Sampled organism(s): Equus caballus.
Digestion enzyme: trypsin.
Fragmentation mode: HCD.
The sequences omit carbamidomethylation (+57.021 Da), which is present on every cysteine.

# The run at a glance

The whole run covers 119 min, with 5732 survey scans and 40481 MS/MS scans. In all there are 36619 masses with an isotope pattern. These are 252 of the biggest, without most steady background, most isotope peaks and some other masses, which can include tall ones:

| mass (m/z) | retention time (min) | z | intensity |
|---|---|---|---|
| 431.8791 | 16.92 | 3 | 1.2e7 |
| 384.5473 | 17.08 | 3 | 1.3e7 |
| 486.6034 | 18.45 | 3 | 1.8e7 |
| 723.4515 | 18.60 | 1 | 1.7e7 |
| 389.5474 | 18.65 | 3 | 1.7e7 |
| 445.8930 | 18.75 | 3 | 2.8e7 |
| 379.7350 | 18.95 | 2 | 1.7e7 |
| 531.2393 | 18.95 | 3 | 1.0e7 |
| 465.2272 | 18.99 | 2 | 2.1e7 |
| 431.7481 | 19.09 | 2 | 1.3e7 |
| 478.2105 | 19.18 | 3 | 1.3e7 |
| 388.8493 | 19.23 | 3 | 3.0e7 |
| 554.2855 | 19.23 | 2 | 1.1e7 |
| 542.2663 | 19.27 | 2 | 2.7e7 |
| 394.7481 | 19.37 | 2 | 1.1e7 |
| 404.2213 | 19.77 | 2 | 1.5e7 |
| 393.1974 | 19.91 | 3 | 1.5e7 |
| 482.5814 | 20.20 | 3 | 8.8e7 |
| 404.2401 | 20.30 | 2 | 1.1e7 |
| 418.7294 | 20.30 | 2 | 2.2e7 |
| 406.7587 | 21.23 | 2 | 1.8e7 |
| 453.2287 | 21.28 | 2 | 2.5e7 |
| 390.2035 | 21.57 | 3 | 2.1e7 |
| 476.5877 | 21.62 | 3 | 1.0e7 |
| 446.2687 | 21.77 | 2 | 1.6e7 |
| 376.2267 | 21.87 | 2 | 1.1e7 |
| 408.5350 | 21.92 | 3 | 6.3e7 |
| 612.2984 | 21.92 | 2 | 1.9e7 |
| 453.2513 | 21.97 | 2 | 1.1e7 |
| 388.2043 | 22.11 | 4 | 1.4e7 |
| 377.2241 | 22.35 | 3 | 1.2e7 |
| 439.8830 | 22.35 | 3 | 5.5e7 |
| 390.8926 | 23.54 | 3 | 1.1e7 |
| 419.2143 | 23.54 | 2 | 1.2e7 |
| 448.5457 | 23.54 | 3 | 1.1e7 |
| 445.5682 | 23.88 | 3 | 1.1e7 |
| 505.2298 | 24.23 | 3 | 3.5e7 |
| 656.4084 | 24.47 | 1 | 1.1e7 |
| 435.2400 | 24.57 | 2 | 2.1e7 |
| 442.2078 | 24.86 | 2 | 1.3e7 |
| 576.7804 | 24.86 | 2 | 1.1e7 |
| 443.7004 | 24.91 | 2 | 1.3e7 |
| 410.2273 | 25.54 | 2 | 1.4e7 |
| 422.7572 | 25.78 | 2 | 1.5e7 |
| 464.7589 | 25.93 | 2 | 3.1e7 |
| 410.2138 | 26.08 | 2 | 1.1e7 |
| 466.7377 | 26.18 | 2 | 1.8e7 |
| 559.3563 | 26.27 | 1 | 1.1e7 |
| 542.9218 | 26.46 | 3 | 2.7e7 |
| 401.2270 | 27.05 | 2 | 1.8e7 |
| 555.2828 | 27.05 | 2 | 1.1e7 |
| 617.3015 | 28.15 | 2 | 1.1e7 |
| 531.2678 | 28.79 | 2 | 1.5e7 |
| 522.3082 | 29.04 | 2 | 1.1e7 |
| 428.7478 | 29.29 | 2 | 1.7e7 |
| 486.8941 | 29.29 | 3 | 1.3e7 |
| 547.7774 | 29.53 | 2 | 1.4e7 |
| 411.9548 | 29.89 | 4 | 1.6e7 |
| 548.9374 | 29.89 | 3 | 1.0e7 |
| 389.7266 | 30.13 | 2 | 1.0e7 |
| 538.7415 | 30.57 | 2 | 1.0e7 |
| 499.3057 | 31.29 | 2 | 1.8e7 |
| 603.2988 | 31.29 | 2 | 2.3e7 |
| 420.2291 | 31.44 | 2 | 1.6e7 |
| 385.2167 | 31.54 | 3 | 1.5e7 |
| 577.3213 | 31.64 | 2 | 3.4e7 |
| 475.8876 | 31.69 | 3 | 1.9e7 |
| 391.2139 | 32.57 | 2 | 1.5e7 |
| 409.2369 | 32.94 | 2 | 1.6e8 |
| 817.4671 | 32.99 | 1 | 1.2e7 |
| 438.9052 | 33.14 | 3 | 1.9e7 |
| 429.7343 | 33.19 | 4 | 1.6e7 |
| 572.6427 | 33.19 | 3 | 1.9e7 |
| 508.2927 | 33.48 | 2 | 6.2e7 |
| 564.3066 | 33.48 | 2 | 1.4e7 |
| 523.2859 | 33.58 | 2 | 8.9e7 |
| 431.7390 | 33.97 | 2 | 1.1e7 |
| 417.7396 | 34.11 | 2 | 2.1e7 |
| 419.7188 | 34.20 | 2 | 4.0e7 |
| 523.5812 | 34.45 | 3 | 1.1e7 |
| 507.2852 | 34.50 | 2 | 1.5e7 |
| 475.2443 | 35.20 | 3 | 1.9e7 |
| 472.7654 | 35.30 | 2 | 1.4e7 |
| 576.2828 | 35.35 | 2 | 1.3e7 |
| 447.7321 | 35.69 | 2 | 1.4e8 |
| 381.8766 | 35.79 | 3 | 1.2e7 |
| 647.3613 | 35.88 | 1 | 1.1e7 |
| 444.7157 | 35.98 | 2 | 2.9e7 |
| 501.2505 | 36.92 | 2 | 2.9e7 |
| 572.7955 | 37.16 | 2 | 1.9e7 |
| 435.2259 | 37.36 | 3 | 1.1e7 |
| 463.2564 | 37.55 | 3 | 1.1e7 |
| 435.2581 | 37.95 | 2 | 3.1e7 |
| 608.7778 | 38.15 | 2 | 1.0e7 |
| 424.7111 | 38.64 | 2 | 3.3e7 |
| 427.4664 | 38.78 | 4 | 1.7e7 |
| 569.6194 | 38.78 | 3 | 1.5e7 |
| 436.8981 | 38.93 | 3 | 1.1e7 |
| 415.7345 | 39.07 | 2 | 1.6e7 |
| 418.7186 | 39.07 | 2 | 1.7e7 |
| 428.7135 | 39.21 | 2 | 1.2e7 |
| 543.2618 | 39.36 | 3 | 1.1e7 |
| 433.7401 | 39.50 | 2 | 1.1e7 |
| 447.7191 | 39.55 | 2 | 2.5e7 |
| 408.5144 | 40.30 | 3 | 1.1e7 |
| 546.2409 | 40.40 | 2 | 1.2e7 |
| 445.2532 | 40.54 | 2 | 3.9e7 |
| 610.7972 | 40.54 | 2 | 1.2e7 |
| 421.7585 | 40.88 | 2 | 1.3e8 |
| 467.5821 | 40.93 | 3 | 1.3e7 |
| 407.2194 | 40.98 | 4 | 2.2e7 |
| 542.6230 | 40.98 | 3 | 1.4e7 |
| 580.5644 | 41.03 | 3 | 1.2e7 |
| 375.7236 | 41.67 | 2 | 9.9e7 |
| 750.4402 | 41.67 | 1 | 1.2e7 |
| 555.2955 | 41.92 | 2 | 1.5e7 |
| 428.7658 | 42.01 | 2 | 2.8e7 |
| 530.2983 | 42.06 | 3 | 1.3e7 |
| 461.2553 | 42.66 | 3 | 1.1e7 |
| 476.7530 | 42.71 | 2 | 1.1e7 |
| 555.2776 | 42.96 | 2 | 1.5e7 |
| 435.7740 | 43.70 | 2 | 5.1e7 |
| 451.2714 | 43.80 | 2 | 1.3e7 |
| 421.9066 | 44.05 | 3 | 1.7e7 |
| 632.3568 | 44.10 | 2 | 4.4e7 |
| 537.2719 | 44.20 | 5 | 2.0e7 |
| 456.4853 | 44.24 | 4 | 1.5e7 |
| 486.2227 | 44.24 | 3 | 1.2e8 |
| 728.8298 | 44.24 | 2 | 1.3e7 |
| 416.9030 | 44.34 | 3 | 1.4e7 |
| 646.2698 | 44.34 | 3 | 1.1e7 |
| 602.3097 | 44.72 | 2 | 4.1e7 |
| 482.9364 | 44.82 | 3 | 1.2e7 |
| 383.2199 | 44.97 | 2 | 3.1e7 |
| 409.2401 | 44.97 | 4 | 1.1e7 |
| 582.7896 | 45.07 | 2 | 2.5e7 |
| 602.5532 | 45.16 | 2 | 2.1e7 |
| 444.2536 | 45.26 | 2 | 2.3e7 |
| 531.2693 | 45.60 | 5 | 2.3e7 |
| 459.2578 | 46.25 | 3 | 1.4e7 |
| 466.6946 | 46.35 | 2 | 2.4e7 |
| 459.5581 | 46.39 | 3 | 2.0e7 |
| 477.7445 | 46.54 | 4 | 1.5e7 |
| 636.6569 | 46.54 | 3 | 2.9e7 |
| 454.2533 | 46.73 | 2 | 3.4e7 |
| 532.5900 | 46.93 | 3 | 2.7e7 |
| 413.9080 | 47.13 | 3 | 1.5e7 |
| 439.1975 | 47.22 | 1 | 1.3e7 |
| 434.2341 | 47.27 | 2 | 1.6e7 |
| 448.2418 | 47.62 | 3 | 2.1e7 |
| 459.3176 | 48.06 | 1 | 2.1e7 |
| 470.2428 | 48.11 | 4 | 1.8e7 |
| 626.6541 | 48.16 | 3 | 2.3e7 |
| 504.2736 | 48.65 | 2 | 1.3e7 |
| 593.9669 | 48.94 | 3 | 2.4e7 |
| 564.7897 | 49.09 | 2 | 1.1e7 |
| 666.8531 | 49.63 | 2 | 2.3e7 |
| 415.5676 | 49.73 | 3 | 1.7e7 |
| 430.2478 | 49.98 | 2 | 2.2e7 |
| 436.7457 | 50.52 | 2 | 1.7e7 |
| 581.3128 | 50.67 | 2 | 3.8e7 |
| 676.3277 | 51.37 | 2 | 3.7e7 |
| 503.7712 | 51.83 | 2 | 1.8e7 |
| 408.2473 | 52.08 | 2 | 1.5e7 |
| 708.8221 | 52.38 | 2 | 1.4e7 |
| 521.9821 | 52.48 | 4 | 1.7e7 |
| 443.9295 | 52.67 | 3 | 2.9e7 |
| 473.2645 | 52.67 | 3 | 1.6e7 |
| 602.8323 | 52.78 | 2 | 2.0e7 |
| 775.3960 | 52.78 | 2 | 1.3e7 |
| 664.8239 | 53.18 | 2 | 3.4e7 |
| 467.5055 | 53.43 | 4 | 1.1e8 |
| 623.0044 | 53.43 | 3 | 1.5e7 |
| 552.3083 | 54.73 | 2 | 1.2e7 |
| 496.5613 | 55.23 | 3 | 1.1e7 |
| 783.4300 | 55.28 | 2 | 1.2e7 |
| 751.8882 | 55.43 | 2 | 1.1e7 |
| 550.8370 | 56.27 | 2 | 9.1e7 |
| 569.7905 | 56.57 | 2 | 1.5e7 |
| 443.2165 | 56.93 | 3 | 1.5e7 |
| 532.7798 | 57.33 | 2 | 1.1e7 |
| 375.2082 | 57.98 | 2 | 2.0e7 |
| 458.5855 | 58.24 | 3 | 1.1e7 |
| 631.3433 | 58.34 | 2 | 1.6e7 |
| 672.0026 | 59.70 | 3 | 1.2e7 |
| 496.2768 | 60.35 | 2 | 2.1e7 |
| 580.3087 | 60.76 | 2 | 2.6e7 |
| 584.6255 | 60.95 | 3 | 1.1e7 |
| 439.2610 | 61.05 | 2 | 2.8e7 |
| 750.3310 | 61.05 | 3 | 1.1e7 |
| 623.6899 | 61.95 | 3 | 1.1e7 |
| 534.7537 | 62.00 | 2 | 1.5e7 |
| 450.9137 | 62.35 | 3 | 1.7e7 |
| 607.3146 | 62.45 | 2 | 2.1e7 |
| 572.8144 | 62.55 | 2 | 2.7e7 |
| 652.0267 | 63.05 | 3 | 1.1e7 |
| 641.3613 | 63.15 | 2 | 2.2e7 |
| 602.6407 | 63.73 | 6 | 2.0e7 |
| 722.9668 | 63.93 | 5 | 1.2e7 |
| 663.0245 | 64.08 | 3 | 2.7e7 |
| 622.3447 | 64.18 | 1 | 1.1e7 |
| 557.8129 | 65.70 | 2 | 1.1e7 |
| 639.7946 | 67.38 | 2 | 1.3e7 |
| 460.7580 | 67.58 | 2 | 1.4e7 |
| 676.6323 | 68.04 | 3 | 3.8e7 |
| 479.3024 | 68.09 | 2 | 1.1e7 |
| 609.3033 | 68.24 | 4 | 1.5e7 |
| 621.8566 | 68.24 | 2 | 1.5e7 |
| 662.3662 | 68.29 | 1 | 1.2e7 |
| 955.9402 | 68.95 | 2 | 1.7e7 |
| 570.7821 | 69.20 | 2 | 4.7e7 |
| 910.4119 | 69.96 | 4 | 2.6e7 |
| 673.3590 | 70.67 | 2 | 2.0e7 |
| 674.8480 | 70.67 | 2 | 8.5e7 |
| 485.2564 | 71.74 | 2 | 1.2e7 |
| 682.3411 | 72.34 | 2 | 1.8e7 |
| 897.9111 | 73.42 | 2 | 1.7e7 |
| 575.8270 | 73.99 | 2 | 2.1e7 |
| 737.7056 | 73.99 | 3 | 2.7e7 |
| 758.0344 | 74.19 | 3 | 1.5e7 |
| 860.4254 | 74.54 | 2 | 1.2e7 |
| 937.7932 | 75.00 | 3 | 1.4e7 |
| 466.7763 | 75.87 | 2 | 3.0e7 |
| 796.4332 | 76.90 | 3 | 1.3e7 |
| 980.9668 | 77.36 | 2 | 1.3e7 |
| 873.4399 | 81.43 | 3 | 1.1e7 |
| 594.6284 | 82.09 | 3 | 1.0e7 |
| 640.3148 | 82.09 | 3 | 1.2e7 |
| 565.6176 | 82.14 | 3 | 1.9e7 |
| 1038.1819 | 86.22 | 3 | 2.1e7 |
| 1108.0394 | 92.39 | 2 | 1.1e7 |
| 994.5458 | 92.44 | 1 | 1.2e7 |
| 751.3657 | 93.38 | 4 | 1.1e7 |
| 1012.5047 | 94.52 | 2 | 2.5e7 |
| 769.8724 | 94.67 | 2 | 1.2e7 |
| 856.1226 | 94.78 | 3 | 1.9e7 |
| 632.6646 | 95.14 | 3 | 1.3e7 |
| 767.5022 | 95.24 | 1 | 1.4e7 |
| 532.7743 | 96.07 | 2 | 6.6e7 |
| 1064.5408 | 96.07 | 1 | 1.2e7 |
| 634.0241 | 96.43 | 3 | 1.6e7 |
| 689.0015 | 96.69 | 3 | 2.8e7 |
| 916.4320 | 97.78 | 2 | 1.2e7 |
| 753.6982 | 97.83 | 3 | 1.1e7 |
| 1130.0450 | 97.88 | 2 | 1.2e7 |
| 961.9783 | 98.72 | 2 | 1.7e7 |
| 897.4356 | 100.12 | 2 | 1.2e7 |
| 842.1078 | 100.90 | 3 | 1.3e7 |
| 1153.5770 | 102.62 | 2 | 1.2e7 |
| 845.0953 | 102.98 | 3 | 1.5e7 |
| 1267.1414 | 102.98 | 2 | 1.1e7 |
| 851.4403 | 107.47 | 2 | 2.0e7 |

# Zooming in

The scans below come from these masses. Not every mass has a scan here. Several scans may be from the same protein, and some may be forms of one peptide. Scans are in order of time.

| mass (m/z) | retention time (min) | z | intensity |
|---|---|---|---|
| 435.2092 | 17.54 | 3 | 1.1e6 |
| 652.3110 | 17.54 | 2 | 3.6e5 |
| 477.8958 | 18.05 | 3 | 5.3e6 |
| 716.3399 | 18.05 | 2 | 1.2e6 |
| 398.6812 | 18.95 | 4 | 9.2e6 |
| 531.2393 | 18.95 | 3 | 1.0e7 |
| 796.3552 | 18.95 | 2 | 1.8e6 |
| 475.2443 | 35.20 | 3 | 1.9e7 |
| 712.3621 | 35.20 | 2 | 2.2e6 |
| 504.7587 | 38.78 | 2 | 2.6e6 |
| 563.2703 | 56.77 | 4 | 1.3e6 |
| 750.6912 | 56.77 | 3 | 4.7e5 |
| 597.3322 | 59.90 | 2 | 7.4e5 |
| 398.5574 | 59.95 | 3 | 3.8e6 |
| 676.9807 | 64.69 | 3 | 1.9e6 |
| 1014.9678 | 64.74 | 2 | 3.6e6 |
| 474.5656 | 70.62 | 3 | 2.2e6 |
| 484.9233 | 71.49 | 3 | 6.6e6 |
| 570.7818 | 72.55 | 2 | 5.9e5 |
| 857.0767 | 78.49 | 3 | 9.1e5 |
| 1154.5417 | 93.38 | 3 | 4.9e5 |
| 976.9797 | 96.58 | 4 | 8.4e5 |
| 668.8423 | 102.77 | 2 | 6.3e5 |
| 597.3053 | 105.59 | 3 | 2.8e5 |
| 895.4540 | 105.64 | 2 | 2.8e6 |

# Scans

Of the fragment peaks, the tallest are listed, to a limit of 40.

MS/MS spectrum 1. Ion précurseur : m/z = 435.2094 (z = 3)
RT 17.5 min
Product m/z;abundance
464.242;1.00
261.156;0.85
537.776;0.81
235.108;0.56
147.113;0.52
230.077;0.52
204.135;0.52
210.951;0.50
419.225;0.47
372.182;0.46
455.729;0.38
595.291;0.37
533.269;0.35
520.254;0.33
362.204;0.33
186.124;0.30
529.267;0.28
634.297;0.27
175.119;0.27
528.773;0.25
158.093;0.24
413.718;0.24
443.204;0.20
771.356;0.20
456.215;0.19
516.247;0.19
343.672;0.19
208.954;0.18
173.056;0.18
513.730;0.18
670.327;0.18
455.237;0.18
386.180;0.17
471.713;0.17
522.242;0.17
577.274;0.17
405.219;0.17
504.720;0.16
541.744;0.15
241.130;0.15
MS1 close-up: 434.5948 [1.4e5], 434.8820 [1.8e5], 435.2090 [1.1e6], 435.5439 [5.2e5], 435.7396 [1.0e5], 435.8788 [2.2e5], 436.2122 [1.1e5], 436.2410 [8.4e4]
Candidate: GGDFTRHNGTGGK
Confidence: confident
Protein: Peptidyl-prolyl cis-trans isomerase (PPIA, F6X6A6)
Peak assignments: 464.242 = y9 2+, 261.156 = y3, 537.776 = y10 2+, 147.113 = y1, 230.077 = b3, 204.135 = y2, 419.225 = y5, 455.729 = y9-NH3 2+, 595.291 = y11 2+, 533.269 = y6, 520.254 = int DFTR, 362.204 = y4, 186.124 = y2-H2O, 529.267 = y10-NH3 2+, 634.297 = b6, 528.773 = y10-H2O 2+, 413.718 = y8 2+, 443.204 = b8 2+, 771.356 = b7, 516.247 = y6-NH3, 173.056 = int GD, 670.327 = y7, 455.237 = y9-H2O 2+, 386.180 = b7 2+, 471.713 = b9 2+, 522.242 = b10 2+, 541.744 = b11-H2O 2+

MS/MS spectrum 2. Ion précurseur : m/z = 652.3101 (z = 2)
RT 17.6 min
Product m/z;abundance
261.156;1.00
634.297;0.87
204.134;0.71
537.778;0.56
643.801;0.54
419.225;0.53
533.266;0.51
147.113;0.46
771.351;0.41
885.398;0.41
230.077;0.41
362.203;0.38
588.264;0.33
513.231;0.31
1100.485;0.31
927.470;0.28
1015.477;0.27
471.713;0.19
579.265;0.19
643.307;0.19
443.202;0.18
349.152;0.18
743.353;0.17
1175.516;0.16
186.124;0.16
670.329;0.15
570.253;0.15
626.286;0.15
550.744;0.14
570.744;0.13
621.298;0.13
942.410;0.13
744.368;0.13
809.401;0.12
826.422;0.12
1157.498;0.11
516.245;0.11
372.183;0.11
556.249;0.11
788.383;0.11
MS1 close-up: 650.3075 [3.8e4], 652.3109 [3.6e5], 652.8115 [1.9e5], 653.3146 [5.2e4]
The same neutral mass as scan 1, in a different charge state and at about the same time. Shared peaks include that scan's y1, y2, y3, y4, y5, y6, y7 and y10 2+.
Candidate: GGDFTRHNGTGGK
Confidence: confident
Protein: Peptidyl-prolyl cis-trans isomerase (PPIA, F6X6A6)
Peak assignments: 261.156 = y3, 634.297 = b6, 204.134 = y2, 537.778 = y10 2+, 643.801 = precursor-NH3 2+, 419.225 = y5, 533.266 = y6, 147.113 = y1, 771.351 = b7, 885.398 = b8, 230.077 = b3, 362.203 = y4, 513.231 = b10-H2O 2+, 1100.485 = b11, 927.470 = y9, 471.713 = b9 2+, 579.265 = b12 2+, 643.307 = precursor-H2O 2+, 443.202 = b8 2+, 743.353 = a7, 186.124 = y2-H2O, 670.329 = y7, 570.253 = b12-H2O 2+, 550.744 = b11 2+, 570.744 = b12-NH3 2+, 942.410 = b9, 809.401 = y8-NH3, 826.422 = y8, 1157.498 = b12, 516.245 = y6-NH3

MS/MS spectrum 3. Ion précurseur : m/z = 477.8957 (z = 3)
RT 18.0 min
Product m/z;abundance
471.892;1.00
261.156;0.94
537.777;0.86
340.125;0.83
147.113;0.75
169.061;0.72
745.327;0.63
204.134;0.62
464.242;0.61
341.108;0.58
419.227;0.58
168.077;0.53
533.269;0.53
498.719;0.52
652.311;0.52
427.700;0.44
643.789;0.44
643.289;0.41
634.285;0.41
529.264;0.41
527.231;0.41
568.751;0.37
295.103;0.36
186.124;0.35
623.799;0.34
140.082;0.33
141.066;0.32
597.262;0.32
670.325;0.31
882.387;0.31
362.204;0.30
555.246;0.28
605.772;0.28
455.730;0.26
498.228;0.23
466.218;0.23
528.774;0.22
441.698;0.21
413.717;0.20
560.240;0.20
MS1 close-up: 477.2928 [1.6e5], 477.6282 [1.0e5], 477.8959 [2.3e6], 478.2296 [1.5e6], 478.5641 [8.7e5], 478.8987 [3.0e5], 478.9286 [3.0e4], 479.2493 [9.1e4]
Relative to scan 1, this peptide measures about 128.06 Da heavier. Recurring here: that scan's y3, y4, y5, y6, y7, y8 2+, y9 2+ and y10 2+.
Candidate: QGGDFTRHNGTGGK
Confidence: confident
Protein: Peptidyl-prolyl cis-trans isomerase (PPIA, F6X6A6)
Peak assignments: 471.892 = precursor-H2O 3+, 261.156 = y3, 537.777 = y10 2+, 340.125 = b4-H2O, 147.113 = y1, 169.061 = b2-NH3, 745.327 = b7-NH3, 204.134 = y2, 464.242 = y9 2+, 341.108 = b4-NH3, 419.227 = y5, 168.077 = b2-H2O, 533.269 = y6, 498.719 = b9-NH3 2+, 652.311 = y13 2+, 643.789 = b13 2+ 13C, 643.289 = b13 2+, 634.285 = b13-H2O 2+, 529.264 = y10-NH3 2+, 527.231 = b10-NH3 2+, 186.124 = y2-H2O, 623.799 = y12 2+, 670.325 = y7, 882.387 = b8-NH3, 362.204 = y4, 605.772 = b12-H2O 2+, 455.730 = y9-NH3 2+, 498.228 = b9-H2O 2+, 528.774 = y10-H2O 2+, 441.698 = b8-NH3 2+, 413.717 = y8 2+

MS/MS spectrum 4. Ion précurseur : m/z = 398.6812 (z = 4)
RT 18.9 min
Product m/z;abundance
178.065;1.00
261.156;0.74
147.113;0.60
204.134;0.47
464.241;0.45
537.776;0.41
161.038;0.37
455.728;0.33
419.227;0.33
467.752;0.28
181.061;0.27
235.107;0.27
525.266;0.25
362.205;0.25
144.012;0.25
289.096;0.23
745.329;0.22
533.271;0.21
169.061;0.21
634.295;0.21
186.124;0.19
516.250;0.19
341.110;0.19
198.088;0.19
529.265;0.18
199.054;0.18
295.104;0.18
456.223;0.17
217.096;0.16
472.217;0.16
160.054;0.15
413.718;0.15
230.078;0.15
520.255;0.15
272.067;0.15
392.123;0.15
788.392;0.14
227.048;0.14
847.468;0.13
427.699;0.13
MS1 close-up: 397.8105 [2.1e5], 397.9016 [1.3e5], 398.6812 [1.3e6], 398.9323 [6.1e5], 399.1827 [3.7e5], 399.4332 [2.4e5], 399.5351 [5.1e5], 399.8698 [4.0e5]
Compared with scan 3, this peptide measures about 160.03 Da heavier. Shared peaks include that scan's y2, y3, y4, y5, y6, y8 2+, y9 2+ and y10 2+.
Candidate: CQGGDFTRHNGTGGK
Confidence: confident
Protein: Peptidyl-prolyl cis-trans isomerase (PPIA, F6X6A6)
Peak assignments: 261.156 = y3, 147.113 = y1, 204.134 = y2, 464.241 = y9 2+, 537.776 = y10 2+, 455.728 = y9-NH3 2+, 419.227 = y5, 362.205 = y4, 289.096 = b2, 533.271 = y6, 186.124 = y2-H2O, 529.265 = y10-NH3 2+, 413.718 = y8 2+, 230.078 = int GGD, 520.255 = int DFTR, 272.067 = b2-NH3

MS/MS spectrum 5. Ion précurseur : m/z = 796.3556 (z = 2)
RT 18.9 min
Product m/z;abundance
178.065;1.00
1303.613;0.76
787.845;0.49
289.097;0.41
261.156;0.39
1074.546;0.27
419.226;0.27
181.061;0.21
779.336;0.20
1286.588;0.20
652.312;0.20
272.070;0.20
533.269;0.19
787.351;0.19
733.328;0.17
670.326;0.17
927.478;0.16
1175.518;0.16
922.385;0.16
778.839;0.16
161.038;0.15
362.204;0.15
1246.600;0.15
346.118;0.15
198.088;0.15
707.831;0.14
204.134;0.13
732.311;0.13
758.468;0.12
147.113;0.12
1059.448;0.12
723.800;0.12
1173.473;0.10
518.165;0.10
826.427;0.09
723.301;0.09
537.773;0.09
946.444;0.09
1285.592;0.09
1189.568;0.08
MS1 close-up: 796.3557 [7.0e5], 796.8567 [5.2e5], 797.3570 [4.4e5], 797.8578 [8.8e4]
The same neutral mass as scan 4, in a different charge state and at about the same time. Shared peaks include scan 4's b2, y1, y2, y3, y4, y5, y6 and y10 2+.
Candidate: CQGGDFTRHNGTGGK
Confidence: confident
Protein: Peptidyl-prolyl cis-trans isomerase (PPIA, F6X6A6)
Peak assignments: 1303.613 = y13, 787.845 = precursor-NH3 2+, 289.097 = b2, 261.156 = y3, 1074.546 = y10, 419.226 = y5, 1286.588 = y13-NH3, 652.312 = y13 2+, 272.070 = b2-NH3, 533.269 = y6, 787.351 = precursor-H2O 2+, 670.326 = y7, 927.478 = y9, 922.385 = b8, 362.204 = y4, 1246.600 = y12, 346.118 = b3, 707.831 = y14-NH3 2+, 204.134 = y2, 147.113 = y1, 1059.448 = b9, 723.800 = b14 2+ 13C, 518.165 = b5, 826.427 = y8, 723.301 = b14 2+, 537.773 = y10 2+, 1285.592 = y13-H2O, 1189.568 = y11

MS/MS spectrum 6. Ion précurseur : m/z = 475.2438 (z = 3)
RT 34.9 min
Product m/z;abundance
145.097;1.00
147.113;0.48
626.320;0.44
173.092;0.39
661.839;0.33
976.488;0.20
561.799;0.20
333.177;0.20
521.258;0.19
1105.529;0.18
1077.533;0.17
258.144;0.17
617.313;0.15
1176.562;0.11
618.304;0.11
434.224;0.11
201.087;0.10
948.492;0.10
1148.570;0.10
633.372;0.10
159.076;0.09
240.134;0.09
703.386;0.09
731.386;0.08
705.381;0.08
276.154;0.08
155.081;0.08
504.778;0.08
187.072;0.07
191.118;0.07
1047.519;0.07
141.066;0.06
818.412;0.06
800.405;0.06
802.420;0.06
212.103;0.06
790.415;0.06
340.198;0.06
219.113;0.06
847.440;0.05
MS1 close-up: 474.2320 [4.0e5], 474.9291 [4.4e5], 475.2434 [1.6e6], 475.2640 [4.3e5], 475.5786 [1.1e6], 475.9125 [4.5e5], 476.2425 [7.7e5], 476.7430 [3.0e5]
Candidate: TAENFRALSTGEK
Confidence: confident
Protein: Peptidyl-prolyl cis-trans isomerase (PPIA, F6X6A6)
Peak assignments: 145.097 = a2, 147.113 = y1, 626.320 = y11 2+, 173.092 = b2, 661.839 = y12 2+, 561.799 = y10 2+, 333.177 = y3, 521.258 = y5, 258.144 = y2-H2O, 617.313 = y6-NH3, 434.224 = y4, 201.087 = int AE, 1148.570 = b11, 159.076 = int TG, 705.381 = y7, 276.154 = y2, 155.081 = b2-H2O, 504.778 = y9 2+, 187.072 = int GE, 141.066 = int TG-H2O

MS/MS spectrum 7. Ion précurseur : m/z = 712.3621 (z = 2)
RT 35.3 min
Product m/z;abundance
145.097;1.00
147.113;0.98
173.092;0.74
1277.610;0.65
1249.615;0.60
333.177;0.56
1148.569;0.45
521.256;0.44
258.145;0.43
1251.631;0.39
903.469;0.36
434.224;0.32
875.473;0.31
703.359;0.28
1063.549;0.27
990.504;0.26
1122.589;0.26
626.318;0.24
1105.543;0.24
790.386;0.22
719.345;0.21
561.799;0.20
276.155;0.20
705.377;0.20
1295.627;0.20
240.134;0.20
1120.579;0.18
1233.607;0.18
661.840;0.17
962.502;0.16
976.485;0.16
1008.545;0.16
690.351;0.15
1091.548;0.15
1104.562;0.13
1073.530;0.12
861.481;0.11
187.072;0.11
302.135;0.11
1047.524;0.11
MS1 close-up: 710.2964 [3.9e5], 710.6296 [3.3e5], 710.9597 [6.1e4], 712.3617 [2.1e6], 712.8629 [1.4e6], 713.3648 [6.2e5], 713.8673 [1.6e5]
Same neutral mass as scan 6, in a different charge state and at about the same time. Shared peaks include scan 6's y2, y3, y4, y5, y7, y10 2+, y11 2+ and y12 2+.
Candidate: TAENFRALSTGEK
Confidence: confident
Protein: Peptidyl-prolyl cis-trans isomerase (PPIA, F6X6A6)
Peak assignments: 145.097 = a2, 147.113 = y1, 173.092 = b2, 1277.610 = b12, 1249.615 = a12, 333.177 = y3, 1148.569 = b11, 521.256 = y5, 258.145 = y2-H2O, 1251.631 = y11, 903.469 = b8, 434.224 = y4, 875.473 = a8, 703.359 = precursor-H2O 2+, 1063.549 = a10, 990.504 = b9, 1122.589 = y10, 626.318 = y11 2+, 790.386 = b7, 719.345 = b6, 561.799 = y10 2+, 276.155 = y2, 705.377 = y7, 1120.579 = a11, 661.840 = y12 2+, 962.502 = a9, 1008.545 = y9, 1091.548 = b10, 1073.530 = b10-H2O, 861.481 = y8, 187.072 = int GE, 302.135 = b3

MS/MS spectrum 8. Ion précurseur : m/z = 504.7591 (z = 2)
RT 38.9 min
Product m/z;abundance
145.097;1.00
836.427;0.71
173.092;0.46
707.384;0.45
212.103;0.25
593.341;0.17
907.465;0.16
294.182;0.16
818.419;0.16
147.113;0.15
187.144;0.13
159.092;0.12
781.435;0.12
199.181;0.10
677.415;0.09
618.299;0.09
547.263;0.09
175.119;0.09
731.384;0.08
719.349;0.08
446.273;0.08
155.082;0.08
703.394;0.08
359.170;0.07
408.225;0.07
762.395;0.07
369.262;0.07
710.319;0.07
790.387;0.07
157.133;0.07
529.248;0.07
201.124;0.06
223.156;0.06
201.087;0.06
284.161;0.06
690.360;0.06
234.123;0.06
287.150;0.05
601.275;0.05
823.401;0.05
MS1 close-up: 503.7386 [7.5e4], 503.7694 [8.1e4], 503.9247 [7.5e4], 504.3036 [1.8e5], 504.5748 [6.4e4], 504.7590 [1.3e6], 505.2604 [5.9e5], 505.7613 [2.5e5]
Relative to scan 7, this peptide measures about 415.21 Da lighter. The peaks in common include scan 7's b2, b6 and b7. Moved by the same mass: that scan's y8 to 446.273 (y4 here), y9 to 593.341 (y5 here), y10 to 707.384 (y6 here), y11 to 836.427 (y7 here).
Candidate: TAENFRALS
Confidence: confident
Protein: Peptidyl-prolyl cis-trans isomerase (PPIA, F6X6A6)
Peak assignments: 145.097 = a2, 836.427 = y7, 173.092 = b2, 707.384 = y6, 593.341 = y5, 907.465 = y8, 818.419 = y7-H2O, 547.263 = int ENFR, 719.349 = b6, 446.273 = y4, 155.082 = b2-H2O, 762.395 = a7, 790.387 = b7, 201.124 = y2-H2O, 201.087 = int AE, 690.360 = y6-NH3

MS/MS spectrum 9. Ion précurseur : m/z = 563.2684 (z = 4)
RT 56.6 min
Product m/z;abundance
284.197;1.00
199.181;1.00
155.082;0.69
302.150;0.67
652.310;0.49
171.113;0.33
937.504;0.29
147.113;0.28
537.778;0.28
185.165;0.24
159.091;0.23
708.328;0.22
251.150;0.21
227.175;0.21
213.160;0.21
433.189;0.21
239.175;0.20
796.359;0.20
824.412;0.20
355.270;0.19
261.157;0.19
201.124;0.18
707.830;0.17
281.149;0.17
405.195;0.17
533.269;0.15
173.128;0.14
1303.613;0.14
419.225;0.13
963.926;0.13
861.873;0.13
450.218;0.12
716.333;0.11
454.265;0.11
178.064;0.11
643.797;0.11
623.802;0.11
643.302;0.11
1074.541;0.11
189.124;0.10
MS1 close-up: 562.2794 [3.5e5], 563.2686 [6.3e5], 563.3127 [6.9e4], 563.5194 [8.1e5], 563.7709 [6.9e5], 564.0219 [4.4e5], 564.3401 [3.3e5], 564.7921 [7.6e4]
Relative to scan 5, this peptide measures about 658.35 Da heavier. Shared peaks include scan 5's y1, y3, y5, y6, y10, y10 2+, y13 and y13 2+.
Candidate: IIPGFMCQGGDFTRHNGTGGK
Confidence: confident
Protein: Peptidyl-prolyl cis-trans isomerase (PPIA, F6X6A6)
Peak assignments: 199.181 = a2, 155.082 = int PG, 302.150 = int PGF, 652.310 = y13 2+, 147.113 = y1, 537.778 = y10 2+, 708.328 = y14-NH3 2+ 13C, 227.175 = b2, 433.189 = int PGFM, 796.359 = y15 2+, 261.157 = y3, 707.830 = y14-NH3 2+, 533.269 = y6, 1303.613 = y13, 419.225 = y5, 963.926 = y18 2+, 861.873 = y16 2+, 716.333 = y14 2+, 643.797 = y13-NH3 2+, 623.802 = y12 2+, 643.302 = y13-H2O 2+, 1074.541 = y10

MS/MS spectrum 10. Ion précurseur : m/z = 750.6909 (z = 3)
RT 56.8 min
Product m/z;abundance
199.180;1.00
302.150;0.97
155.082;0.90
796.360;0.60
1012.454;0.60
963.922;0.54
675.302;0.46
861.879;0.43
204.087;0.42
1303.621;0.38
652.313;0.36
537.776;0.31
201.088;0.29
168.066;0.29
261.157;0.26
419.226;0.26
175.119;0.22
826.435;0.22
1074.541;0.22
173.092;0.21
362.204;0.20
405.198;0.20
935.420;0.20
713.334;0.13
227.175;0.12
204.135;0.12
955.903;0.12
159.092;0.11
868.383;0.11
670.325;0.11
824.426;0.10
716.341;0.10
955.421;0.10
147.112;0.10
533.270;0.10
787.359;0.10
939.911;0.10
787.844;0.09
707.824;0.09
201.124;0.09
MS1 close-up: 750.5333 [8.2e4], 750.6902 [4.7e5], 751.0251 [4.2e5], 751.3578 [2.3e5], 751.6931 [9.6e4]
The same neutral mass as scan 9, in a different charge state and at about the same time. The peaks in common include that scan's y10, y10 2+, y13, y13 2+, y14 2+, y15 2+, y16 2+ and y18 2+.
Candidate: IIPGFMCQGGDFTRHNGTGGK
Confidence: confident
Protein: Peptidyl-prolyl cis-trans isomerase (PPIA, F6X6A6)
Peak assignments: 199.180 = a2, 302.150 = int PGF, 155.082 = int PG, 796.360 = y15 2+, 1012.454 = y19 2+, 963.922 = y18 2+, 675.302 = y19 3+, 861.879 = y16 2+, 1303.621 = y13, 652.313 = y13 2+, 537.776 = y10 2+, 261.157 = y3, 419.226 = y5, 826.435 = y8, 1074.541 = y10, 173.092 = y4-NH3 2+, 362.204 = y4, 935.420 = y17 2+, 227.175 = b2, 204.135 = y2, 670.325 = y7, 716.341 = y14 2+, 955.421 = y18-NH3 2+, 147.112 = y1, 533.270 = y6, 787.359 = y15-H2O 2+, 787.844 = y15-NH3 2+, 707.824 = y14-NH3 2+

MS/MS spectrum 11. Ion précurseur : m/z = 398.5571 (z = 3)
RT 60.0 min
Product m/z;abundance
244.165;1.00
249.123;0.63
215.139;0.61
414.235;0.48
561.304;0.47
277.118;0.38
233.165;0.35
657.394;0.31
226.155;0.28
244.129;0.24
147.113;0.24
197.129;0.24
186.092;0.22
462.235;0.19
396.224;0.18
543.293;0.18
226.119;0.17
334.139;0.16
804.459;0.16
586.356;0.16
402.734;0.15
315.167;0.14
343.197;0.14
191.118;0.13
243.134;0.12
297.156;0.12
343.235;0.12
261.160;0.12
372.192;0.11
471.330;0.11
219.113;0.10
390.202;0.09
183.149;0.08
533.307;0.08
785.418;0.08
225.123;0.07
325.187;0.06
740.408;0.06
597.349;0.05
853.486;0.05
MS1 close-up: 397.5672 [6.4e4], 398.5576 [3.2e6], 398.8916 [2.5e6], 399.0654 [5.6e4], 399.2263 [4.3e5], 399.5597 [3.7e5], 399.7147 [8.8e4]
Candidate: FELFADKVPK
Confidence: confident
Protein: Peptidyl-prolyl cis-trans isomerase (PPIA, F6X6A6)
Peak assignments: 244.165 = y2, 249.123 = a2, 215.139 = int EL-CO, 414.235 = int ADKV, 277.118 = b2, 233.165 = int LF-CO, 657.394 = y6, 226.155 = y2-H2O, 244.129 = int DK, 147.113 = y1, 197.129 = int VP, 462.235 = int FADK, 334.139 = int FAD, 804.459 = y7, 586.356 = y5, 402.734 = y7 2+, 315.167 = int ADK, 343.197 = int DKV, 191.118 = int FA-CO, 243.134 = int EL, 343.235 = y3, 261.160 = int LF, 372.192 = b3-H2O, 471.330 = y4, 219.113 = int FA, 390.202 = b3, 225.123 = int EL-H2O

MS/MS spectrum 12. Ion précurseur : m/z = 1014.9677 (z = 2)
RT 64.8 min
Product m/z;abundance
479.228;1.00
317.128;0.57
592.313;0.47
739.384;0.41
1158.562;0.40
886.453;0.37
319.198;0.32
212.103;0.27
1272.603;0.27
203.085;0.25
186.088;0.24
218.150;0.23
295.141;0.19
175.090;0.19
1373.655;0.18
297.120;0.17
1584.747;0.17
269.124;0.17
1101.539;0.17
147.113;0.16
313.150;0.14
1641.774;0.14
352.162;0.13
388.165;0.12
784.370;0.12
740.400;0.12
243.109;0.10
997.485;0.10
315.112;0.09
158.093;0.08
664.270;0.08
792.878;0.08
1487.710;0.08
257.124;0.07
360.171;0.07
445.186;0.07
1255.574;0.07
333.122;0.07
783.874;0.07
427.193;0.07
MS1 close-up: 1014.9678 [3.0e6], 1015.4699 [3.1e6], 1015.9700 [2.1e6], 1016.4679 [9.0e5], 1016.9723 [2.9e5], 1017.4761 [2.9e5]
Candidate: MANAGPNTNGSQFFICTAK
Confidence: confident
Protein: Peptidyl-prolyl cis-trans isomerase (PPIA, F6X6A6)
Peak assignments: 479.228 = y4, 317.128 = b3, 592.313 = y5, 739.384 = y6, 1158.562 = y10, 886.453 = y7, 319.198 = y3, 212.103 = int PN, 1272.603 = y11, 203.085 = b2, 186.088 = int AN, 218.150 = y2, 295.141 = int PNT-H2O, 175.090 = a2, 1373.655 = y12, 1584.747 = y14, 269.124 = int GPN, 1101.539 = y9, 147.113 = y1, 313.150 = int PNT, 1641.774 = y15, 388.165 = b4, 784.370 = y14-NH3 2+, 243.109 = int NAG, 997.485 = y8-NH3, 315.112 = int CTA-H2O, 158.093 = int AN-CO, 792.878 = y14 2+, 257.124 = int ANA, 360.171 = a4, 445.186 = b5, 1255.574 = y11-NH3, 333.122 = int CTA, 783.874 = y14-H2O 2+, 427.193 = int PNTN

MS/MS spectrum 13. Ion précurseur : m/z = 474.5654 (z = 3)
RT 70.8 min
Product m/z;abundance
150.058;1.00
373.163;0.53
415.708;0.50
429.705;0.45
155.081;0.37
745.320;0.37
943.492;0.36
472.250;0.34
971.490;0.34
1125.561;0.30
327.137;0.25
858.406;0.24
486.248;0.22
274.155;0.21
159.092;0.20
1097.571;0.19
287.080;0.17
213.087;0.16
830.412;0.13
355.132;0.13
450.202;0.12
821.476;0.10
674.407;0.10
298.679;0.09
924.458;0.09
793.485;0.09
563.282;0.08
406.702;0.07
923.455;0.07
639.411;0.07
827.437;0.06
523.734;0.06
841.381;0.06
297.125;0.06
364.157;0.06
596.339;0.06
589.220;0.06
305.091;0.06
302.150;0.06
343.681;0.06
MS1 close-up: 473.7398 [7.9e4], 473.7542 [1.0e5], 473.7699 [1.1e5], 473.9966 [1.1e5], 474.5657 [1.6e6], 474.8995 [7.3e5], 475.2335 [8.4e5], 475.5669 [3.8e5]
Candidate: GSCFHRIIPGFM
Confidence: confident
Protein: Peptidyl-prolyl cis-trans isomerase (PPIA, F6X6A6)
Peak assignments: 150.058 = y1, 373.163 = b6 2+, 429.705 = b7 2+, 155.081 = int PG, 745.320 = b6, 943.492 = a8, 971.490 = b8, 1125.561 = b10, 858.406 = b7, 486.248 = b8 2+, 1097.571 = a10, 287.080 = b3-H2O, 830.412 = a7, 563.282 = b10 2+, 841.381 = b7-NH3, 297.125 = y2, 364.157 = b6-H2O 2+, 589.220 = b5, 305.091 = b3, 302.150 = int PGF

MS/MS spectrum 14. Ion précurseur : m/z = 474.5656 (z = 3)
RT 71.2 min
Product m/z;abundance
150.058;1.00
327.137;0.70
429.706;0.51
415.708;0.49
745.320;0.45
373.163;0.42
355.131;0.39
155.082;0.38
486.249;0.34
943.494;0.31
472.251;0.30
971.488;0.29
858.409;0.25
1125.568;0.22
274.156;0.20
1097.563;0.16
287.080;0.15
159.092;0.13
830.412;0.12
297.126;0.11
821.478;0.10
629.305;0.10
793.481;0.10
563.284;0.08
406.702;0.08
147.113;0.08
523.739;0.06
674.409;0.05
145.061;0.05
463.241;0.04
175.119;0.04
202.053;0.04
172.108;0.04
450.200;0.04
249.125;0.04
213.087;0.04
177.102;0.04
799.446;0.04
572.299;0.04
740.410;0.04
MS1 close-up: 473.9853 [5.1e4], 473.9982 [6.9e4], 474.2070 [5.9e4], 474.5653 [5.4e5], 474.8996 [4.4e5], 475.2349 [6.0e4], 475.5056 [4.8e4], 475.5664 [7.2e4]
The same precursor as scan 13 and at about the same time. Shared peaks include that scan's b7, b7 2+, b8, b8 2+, b10, b10 2+, y1 and y2.
Candidate: GSCFHRIIPGFM
Confidence: confident
Protein: Peptidyl-prolyl cis-trans isomerase (PPIA, F6X6A6)
Peak assignments: 150.058 = y1, 429.706 = b7 2+, 745.320 = b6, 373.163 = b6 2+, 155.082 = int PG, 486.249 = b8 2+, 943.494 = a8, 971.488 = b8, 858.409 = b7, 1125.568 = b10, 1097.563 = a10, 287.080 = b3-H2O, 830.412 = a7, 297.126 = y2, 563.284 = b10 2+, 145.061 = b2

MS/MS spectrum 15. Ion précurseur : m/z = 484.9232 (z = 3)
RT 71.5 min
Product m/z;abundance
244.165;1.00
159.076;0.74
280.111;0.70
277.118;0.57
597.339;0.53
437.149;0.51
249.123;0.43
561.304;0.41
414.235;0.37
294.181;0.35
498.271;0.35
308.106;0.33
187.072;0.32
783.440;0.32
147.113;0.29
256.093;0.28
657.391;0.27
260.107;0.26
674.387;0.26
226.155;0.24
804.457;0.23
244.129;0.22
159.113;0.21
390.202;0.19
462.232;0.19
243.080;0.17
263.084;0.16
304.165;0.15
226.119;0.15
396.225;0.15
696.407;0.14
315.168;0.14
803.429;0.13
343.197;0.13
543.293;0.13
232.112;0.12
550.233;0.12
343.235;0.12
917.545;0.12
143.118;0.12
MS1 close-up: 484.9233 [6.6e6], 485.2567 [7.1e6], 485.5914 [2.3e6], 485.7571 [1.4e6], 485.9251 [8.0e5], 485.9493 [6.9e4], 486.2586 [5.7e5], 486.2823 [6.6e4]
Against scan 11, the neutral mass is about 259.10 Da heavier. Shared peaks include that scan's y1, y2, y3, y6 and y7.
Candidate: VCFELFADKVPK
Confidence: confident
Protein: Peptidyl-prolyl cis-trans isomerase (PPIA, F6X6A6)
Peak assignments: 244.165 = y2, 437.149 = int CFE, 414.235 = int ADKV, 147.113 = y1, 657.391 = y6, 260.107 = b2, 226.155 = y2-H2O, 804.457 = y7, 390.202 = int FEL, 462.232 = int FADK, 315.168 = int ADK, 343.197 = int DKV, 232.112 = a2, 550.233 = int CFEL, 343.235 = y3, 917.545 = y8
Probably mixed in: DASVVGFFK, 2+, precursor 485.26. Ions: 187.072 = b2, 294.181 = y2, 498.271 = y4, 597.339 = y5, 696.407 = y6, 783.440 = y7

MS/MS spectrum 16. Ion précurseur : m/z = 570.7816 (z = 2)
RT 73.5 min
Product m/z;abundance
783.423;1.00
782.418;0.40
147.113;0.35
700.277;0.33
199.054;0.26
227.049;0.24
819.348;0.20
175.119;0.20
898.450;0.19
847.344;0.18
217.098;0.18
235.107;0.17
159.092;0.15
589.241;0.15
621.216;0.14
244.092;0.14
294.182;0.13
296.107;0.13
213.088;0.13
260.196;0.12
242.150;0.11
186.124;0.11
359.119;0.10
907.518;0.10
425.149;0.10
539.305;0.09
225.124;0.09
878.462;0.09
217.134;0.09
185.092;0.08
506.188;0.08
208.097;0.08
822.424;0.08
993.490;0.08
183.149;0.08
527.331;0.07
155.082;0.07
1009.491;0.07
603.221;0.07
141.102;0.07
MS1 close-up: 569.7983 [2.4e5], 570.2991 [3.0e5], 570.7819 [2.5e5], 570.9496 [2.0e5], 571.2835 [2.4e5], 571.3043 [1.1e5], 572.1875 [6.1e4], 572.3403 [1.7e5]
Candidate: FDDENFILK
Confidence: probable
Protein: Peptidyl-prolyl cis-trans isomerase (PPIA, F6X6A6)
Peak assignments: 147.113 = y1, 235.107 = a2, 621.216 = b5, 260.196 = y2, 878.462 = y7, 993.490 = y8

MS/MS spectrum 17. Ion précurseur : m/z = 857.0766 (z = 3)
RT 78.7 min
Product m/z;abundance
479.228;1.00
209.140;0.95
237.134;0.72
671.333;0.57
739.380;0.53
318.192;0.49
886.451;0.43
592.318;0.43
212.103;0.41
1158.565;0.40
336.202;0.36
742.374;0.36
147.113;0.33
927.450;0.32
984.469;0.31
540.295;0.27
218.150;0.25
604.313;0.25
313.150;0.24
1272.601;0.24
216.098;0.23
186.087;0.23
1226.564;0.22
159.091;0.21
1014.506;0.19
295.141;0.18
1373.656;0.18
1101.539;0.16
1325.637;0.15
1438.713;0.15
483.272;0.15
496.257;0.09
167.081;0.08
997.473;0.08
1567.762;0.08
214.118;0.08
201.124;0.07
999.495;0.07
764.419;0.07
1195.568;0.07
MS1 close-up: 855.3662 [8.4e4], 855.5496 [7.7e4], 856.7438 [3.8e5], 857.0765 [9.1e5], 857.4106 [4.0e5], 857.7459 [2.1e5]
Compared with scan 12, this peptide measures about 540.29 Da heavier. The peaks in common include that scan's y4, y5, y6, y7, y9, y10, y11 and y12.
Candidate: GPGILSM[Oxidation]ANAGPNTNGSQFFICTAK
Confidence: confident
Protein: Peptidyl-prolyl cis-trans isomerase (PPIA, F6X6A6)
Peak assignments: 479.228 = y4, 739.380 = y6, 886.451 = y7, 592.318 = y5, 212.103 = b3, 1158.565 = y10, 147.113 = y1, 218.150 = y2, 313.150 = int PNT, 1272.601 = y11, 216.098 = int NT, 186.087 = int AN, 1014.506 = y8, 295.141 = int PNT-H2O, 1373.656 = y12, 1101.539 = y9, 997.473 = y8-NH3, 201.124 = y2-NH3

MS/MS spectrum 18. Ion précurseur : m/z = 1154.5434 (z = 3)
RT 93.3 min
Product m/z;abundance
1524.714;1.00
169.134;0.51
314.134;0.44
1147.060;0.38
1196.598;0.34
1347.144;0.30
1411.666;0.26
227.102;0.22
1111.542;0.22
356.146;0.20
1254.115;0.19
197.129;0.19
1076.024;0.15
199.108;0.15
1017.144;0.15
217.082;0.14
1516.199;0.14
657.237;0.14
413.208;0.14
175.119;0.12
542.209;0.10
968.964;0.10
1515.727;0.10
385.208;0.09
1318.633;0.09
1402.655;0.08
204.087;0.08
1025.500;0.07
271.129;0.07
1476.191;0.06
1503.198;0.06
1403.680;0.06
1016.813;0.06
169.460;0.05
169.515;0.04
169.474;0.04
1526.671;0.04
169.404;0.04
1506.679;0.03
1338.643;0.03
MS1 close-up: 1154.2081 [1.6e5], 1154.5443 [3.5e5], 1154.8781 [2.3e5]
Candidate: TDPVPEEGEDVAATISTTETLSEEEQEELRR isolated at M+1
Confidence: confident
Protein: Tumor protein D52 (LOC111767503, A0A9L0RBM9)
Peak assignments: 1524.714 = b15, 169.134 = int PV-CO, 314.134 = b3, 1147.060 = y20 2+, 1196.598 = y21 2+, 1347.144 = y24 2+, 1411.666 = y25 2+, 227.102 = int PE, 1111.542 = y19 2+, 356.146 = int PEE, 1254.115 = y22 2+, 197.129 = int PV, 1076.024 = y18 2+, 199.108 = int PE-CO, 217.082 = b2, 1516.199 = y27-NH3 2+, 657.237 = int PEEGED, 413.208 = b4, 175.119 = y1, 542.209 = int PEEGE, 968.964 = y16 2+, 1515.727 = y27-H2O 2+, 385.208 = a4, 1318.633 = y23 2+, 1402.655 = y25-H2O 2+, 1025.500 = y17 2+, 1476.191 = y26 2+, 1506.679 = b15-H2O, 1338.643 = y24-NH3 2+

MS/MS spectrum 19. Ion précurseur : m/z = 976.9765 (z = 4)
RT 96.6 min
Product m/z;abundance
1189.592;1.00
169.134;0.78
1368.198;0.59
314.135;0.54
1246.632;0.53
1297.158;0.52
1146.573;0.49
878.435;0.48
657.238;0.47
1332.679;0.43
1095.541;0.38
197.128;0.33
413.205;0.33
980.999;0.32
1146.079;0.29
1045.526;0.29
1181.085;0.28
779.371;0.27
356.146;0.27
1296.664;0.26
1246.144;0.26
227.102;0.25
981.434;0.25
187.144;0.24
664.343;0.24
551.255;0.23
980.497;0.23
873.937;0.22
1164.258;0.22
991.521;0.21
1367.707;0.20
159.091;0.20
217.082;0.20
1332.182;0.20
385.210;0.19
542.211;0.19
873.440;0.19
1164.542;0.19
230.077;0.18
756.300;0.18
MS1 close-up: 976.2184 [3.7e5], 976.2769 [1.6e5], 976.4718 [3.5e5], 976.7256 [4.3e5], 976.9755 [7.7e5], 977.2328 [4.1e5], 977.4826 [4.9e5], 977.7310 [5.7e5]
Candidate: TDPVPEEGEDVAATISTTETLSEEEQEELRRELAK isolated at M+3
Confidence: probable
Protein: Tumor protein D52 (LOC111767503, A0A9L0RBM9)
Peak assignments: 1189.592 = y20 2+, 1368.198 = y24 2+ 13C, 314.135 = b3, 1297.158 = y22 2+ 13C, 1146.573 = y19 2+ 13C, 657.238 = int PEEGED, 1332.679 = y23 2+ 13C, 1095.541 = y18 2+, 413.205 = b4, 980.999 = y16 2+ 13C, 1146.079 = y19 2+, 1045.526 = y28 3+, 1181.085 = y20-NH3 2+, 356.146 = int PEE, 1296.664 = y22 2+, 1246.144 = y21 2+, 980.497 = y16 2+, 873.937 = y14 2+ 13C, 1367.707 = y24 2+, 217.082 = b2, 1332.182 = y23 2+, 385.210 = a4, 542.211 = int PEEGE, 873.440 = y14 2+

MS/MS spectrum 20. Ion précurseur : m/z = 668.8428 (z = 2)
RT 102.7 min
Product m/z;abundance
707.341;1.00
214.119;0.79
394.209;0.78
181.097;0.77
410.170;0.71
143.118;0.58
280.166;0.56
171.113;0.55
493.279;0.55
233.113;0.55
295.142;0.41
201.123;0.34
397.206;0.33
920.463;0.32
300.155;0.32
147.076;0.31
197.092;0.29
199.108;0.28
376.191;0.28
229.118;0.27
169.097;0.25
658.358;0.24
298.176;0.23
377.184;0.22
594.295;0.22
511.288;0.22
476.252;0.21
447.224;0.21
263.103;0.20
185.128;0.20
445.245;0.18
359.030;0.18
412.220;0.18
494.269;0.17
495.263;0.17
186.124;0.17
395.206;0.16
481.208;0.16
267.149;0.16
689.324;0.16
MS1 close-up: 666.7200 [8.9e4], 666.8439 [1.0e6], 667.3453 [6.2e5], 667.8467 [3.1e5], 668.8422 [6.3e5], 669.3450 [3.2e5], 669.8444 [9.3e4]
Candidate: VNPTVFFDIAVD
Confidence: confident
Protein: Peptidyl-prolyl cis-trans isomerase (PPIA, F6X6A6)
Peak assignments: 707.341 = int PTVFFD, 214.119 = b2, 394.209 = b4-H2O, 410.170 = int FFD, 280.166 = int PTV-H2O, 493.279 = b5-H2O, 233.113 = y2, 300.155 = int DIA, 197.092 = b2-NH3, 658.358 = b6, 298.176 = int PTV, 511.288 = b5, 447.224 = int FDIA, 445.245 = int PTVF, 412.220 = b4, 495.263 = int TVFF, 186.124 = a2

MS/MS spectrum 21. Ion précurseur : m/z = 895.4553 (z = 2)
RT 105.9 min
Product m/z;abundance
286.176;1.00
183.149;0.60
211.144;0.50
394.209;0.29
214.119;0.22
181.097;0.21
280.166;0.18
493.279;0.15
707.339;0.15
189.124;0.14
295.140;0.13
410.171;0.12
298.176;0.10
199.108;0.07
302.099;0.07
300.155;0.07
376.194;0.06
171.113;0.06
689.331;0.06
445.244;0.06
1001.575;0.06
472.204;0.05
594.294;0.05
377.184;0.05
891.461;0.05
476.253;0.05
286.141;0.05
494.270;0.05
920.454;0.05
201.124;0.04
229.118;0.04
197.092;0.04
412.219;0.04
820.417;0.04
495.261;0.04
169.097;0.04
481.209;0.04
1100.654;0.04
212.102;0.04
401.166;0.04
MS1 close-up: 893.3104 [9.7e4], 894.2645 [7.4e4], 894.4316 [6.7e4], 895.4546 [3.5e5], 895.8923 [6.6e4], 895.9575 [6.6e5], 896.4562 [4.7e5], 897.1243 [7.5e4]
Candidate: VNPTVFFDIAVDGEPLG
Confidence: probable
Protein: Peptidyl-prolyl cis-trans isomerase (PPIA, F6X6A6)
Peak assignments: 286.176 = y3, 394.209 = b4-H2O, 214.119 = b2, 280.166 = int PTV-H2O, 493.279 = b5-H2O, 707.339 = int PTVFFD, 189.124 = y2, 410.171 = int FFD, 298.176 = int PTV, 302.099 = int DGE, 300.155 = int DIA, 171.113 = y2-H2O, 445.244 = int PTVF, 286.141 = int AVD, 920.454 = b8, 197.092 = b2-NH3, 412.219 = b4, 495.261 = int TVFF, 401.166 = int VDGE

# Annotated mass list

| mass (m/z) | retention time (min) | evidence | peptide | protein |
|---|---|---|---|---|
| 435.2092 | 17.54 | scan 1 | GGDFTRHNGTGGK | PPIA |
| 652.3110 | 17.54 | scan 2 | GGDFTRHNGTGGK | PPIA |
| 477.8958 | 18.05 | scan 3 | QGGDFTRHNGTGGK | PPIA |
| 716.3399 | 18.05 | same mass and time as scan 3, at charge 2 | QGGDFTRHNGTGGK | PPIA |
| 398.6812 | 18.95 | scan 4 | CQGGDFTRHNGTGGK | PPIA |
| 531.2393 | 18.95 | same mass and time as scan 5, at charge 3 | CQGGDFTRHNGTGGK | PPIA |
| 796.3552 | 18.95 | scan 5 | CQGGDFTRHNGTGGK | PPIA |
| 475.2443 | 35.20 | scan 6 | TAENFRALSTGEK | PPIA |
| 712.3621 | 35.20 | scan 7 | TAENFRALSTGEK | PPIA |
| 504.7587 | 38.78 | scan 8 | TAENFRALS | PPIA |
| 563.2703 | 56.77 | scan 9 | IIPGFMCQGGDFTRHNGTGGK | PPIA |
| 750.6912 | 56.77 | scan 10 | IIPGFMCQGGDFTRHNGTGGK | PPIA |
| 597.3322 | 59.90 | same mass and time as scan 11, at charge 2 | FELFADKVPK | PPIA |
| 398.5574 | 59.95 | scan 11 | FELFADKVPK | PPIA |
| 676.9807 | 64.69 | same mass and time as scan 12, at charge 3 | MANAGPNTNGSQFFICTAK | PPIA |
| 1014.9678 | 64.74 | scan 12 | MANAGPNTNGSQFFICTAK | PPIA |
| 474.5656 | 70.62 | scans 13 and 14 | GSCFHRIIPGFM | PPIA |
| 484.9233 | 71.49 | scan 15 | VCFELFADKVPK | PPIA |
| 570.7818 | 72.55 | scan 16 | FDDENFILK | PPIA |
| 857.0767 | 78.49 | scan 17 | GPGILSM[Oxidation]ANAGPNTNGSQFFICTAK | PPIA |
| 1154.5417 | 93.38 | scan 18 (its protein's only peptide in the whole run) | TDPVPEEGEDVAATISTTETLSEEEQEELRR isolated at M+1 | Tumor protein D52 (A0A9L0RBM9) (rests on one peptide) |
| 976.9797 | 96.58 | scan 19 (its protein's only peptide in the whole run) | TDPVPEEGEDVAATISTTETLSEEEQEELRRELAK isolated at M+3 | Tumor protein D52 (A0A9L0RBM9) (rests on one peptide) |
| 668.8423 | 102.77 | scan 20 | VNPTVFFDIAVD | PPIA |
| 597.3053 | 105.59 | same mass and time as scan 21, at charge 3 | VNPTVFFDIAVDGEPLG | PPIA |
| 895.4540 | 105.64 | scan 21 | VNPTVFFDIAVDGEPLG | PPIA |

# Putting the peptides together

- Scans 1, 2, 3, 4, 5, 6, 7, 8, 9, 10, 11, 12, 13, 14, 15, 16, 17, 20 and 21: 14 peptides of Peptidyl-prolyl cis-trans isomerase (PPIA, F6X6A6). These scans cover residues 2-18, 20-44, 50-76, 83-91 and 94-118 of its 164 residues.
- Scans 18 and 19: 2 peptides of Tumor protein D52 (LOC111767503, A0A9L0RBM9). These scans cover residues 73-107 of its 246 residues.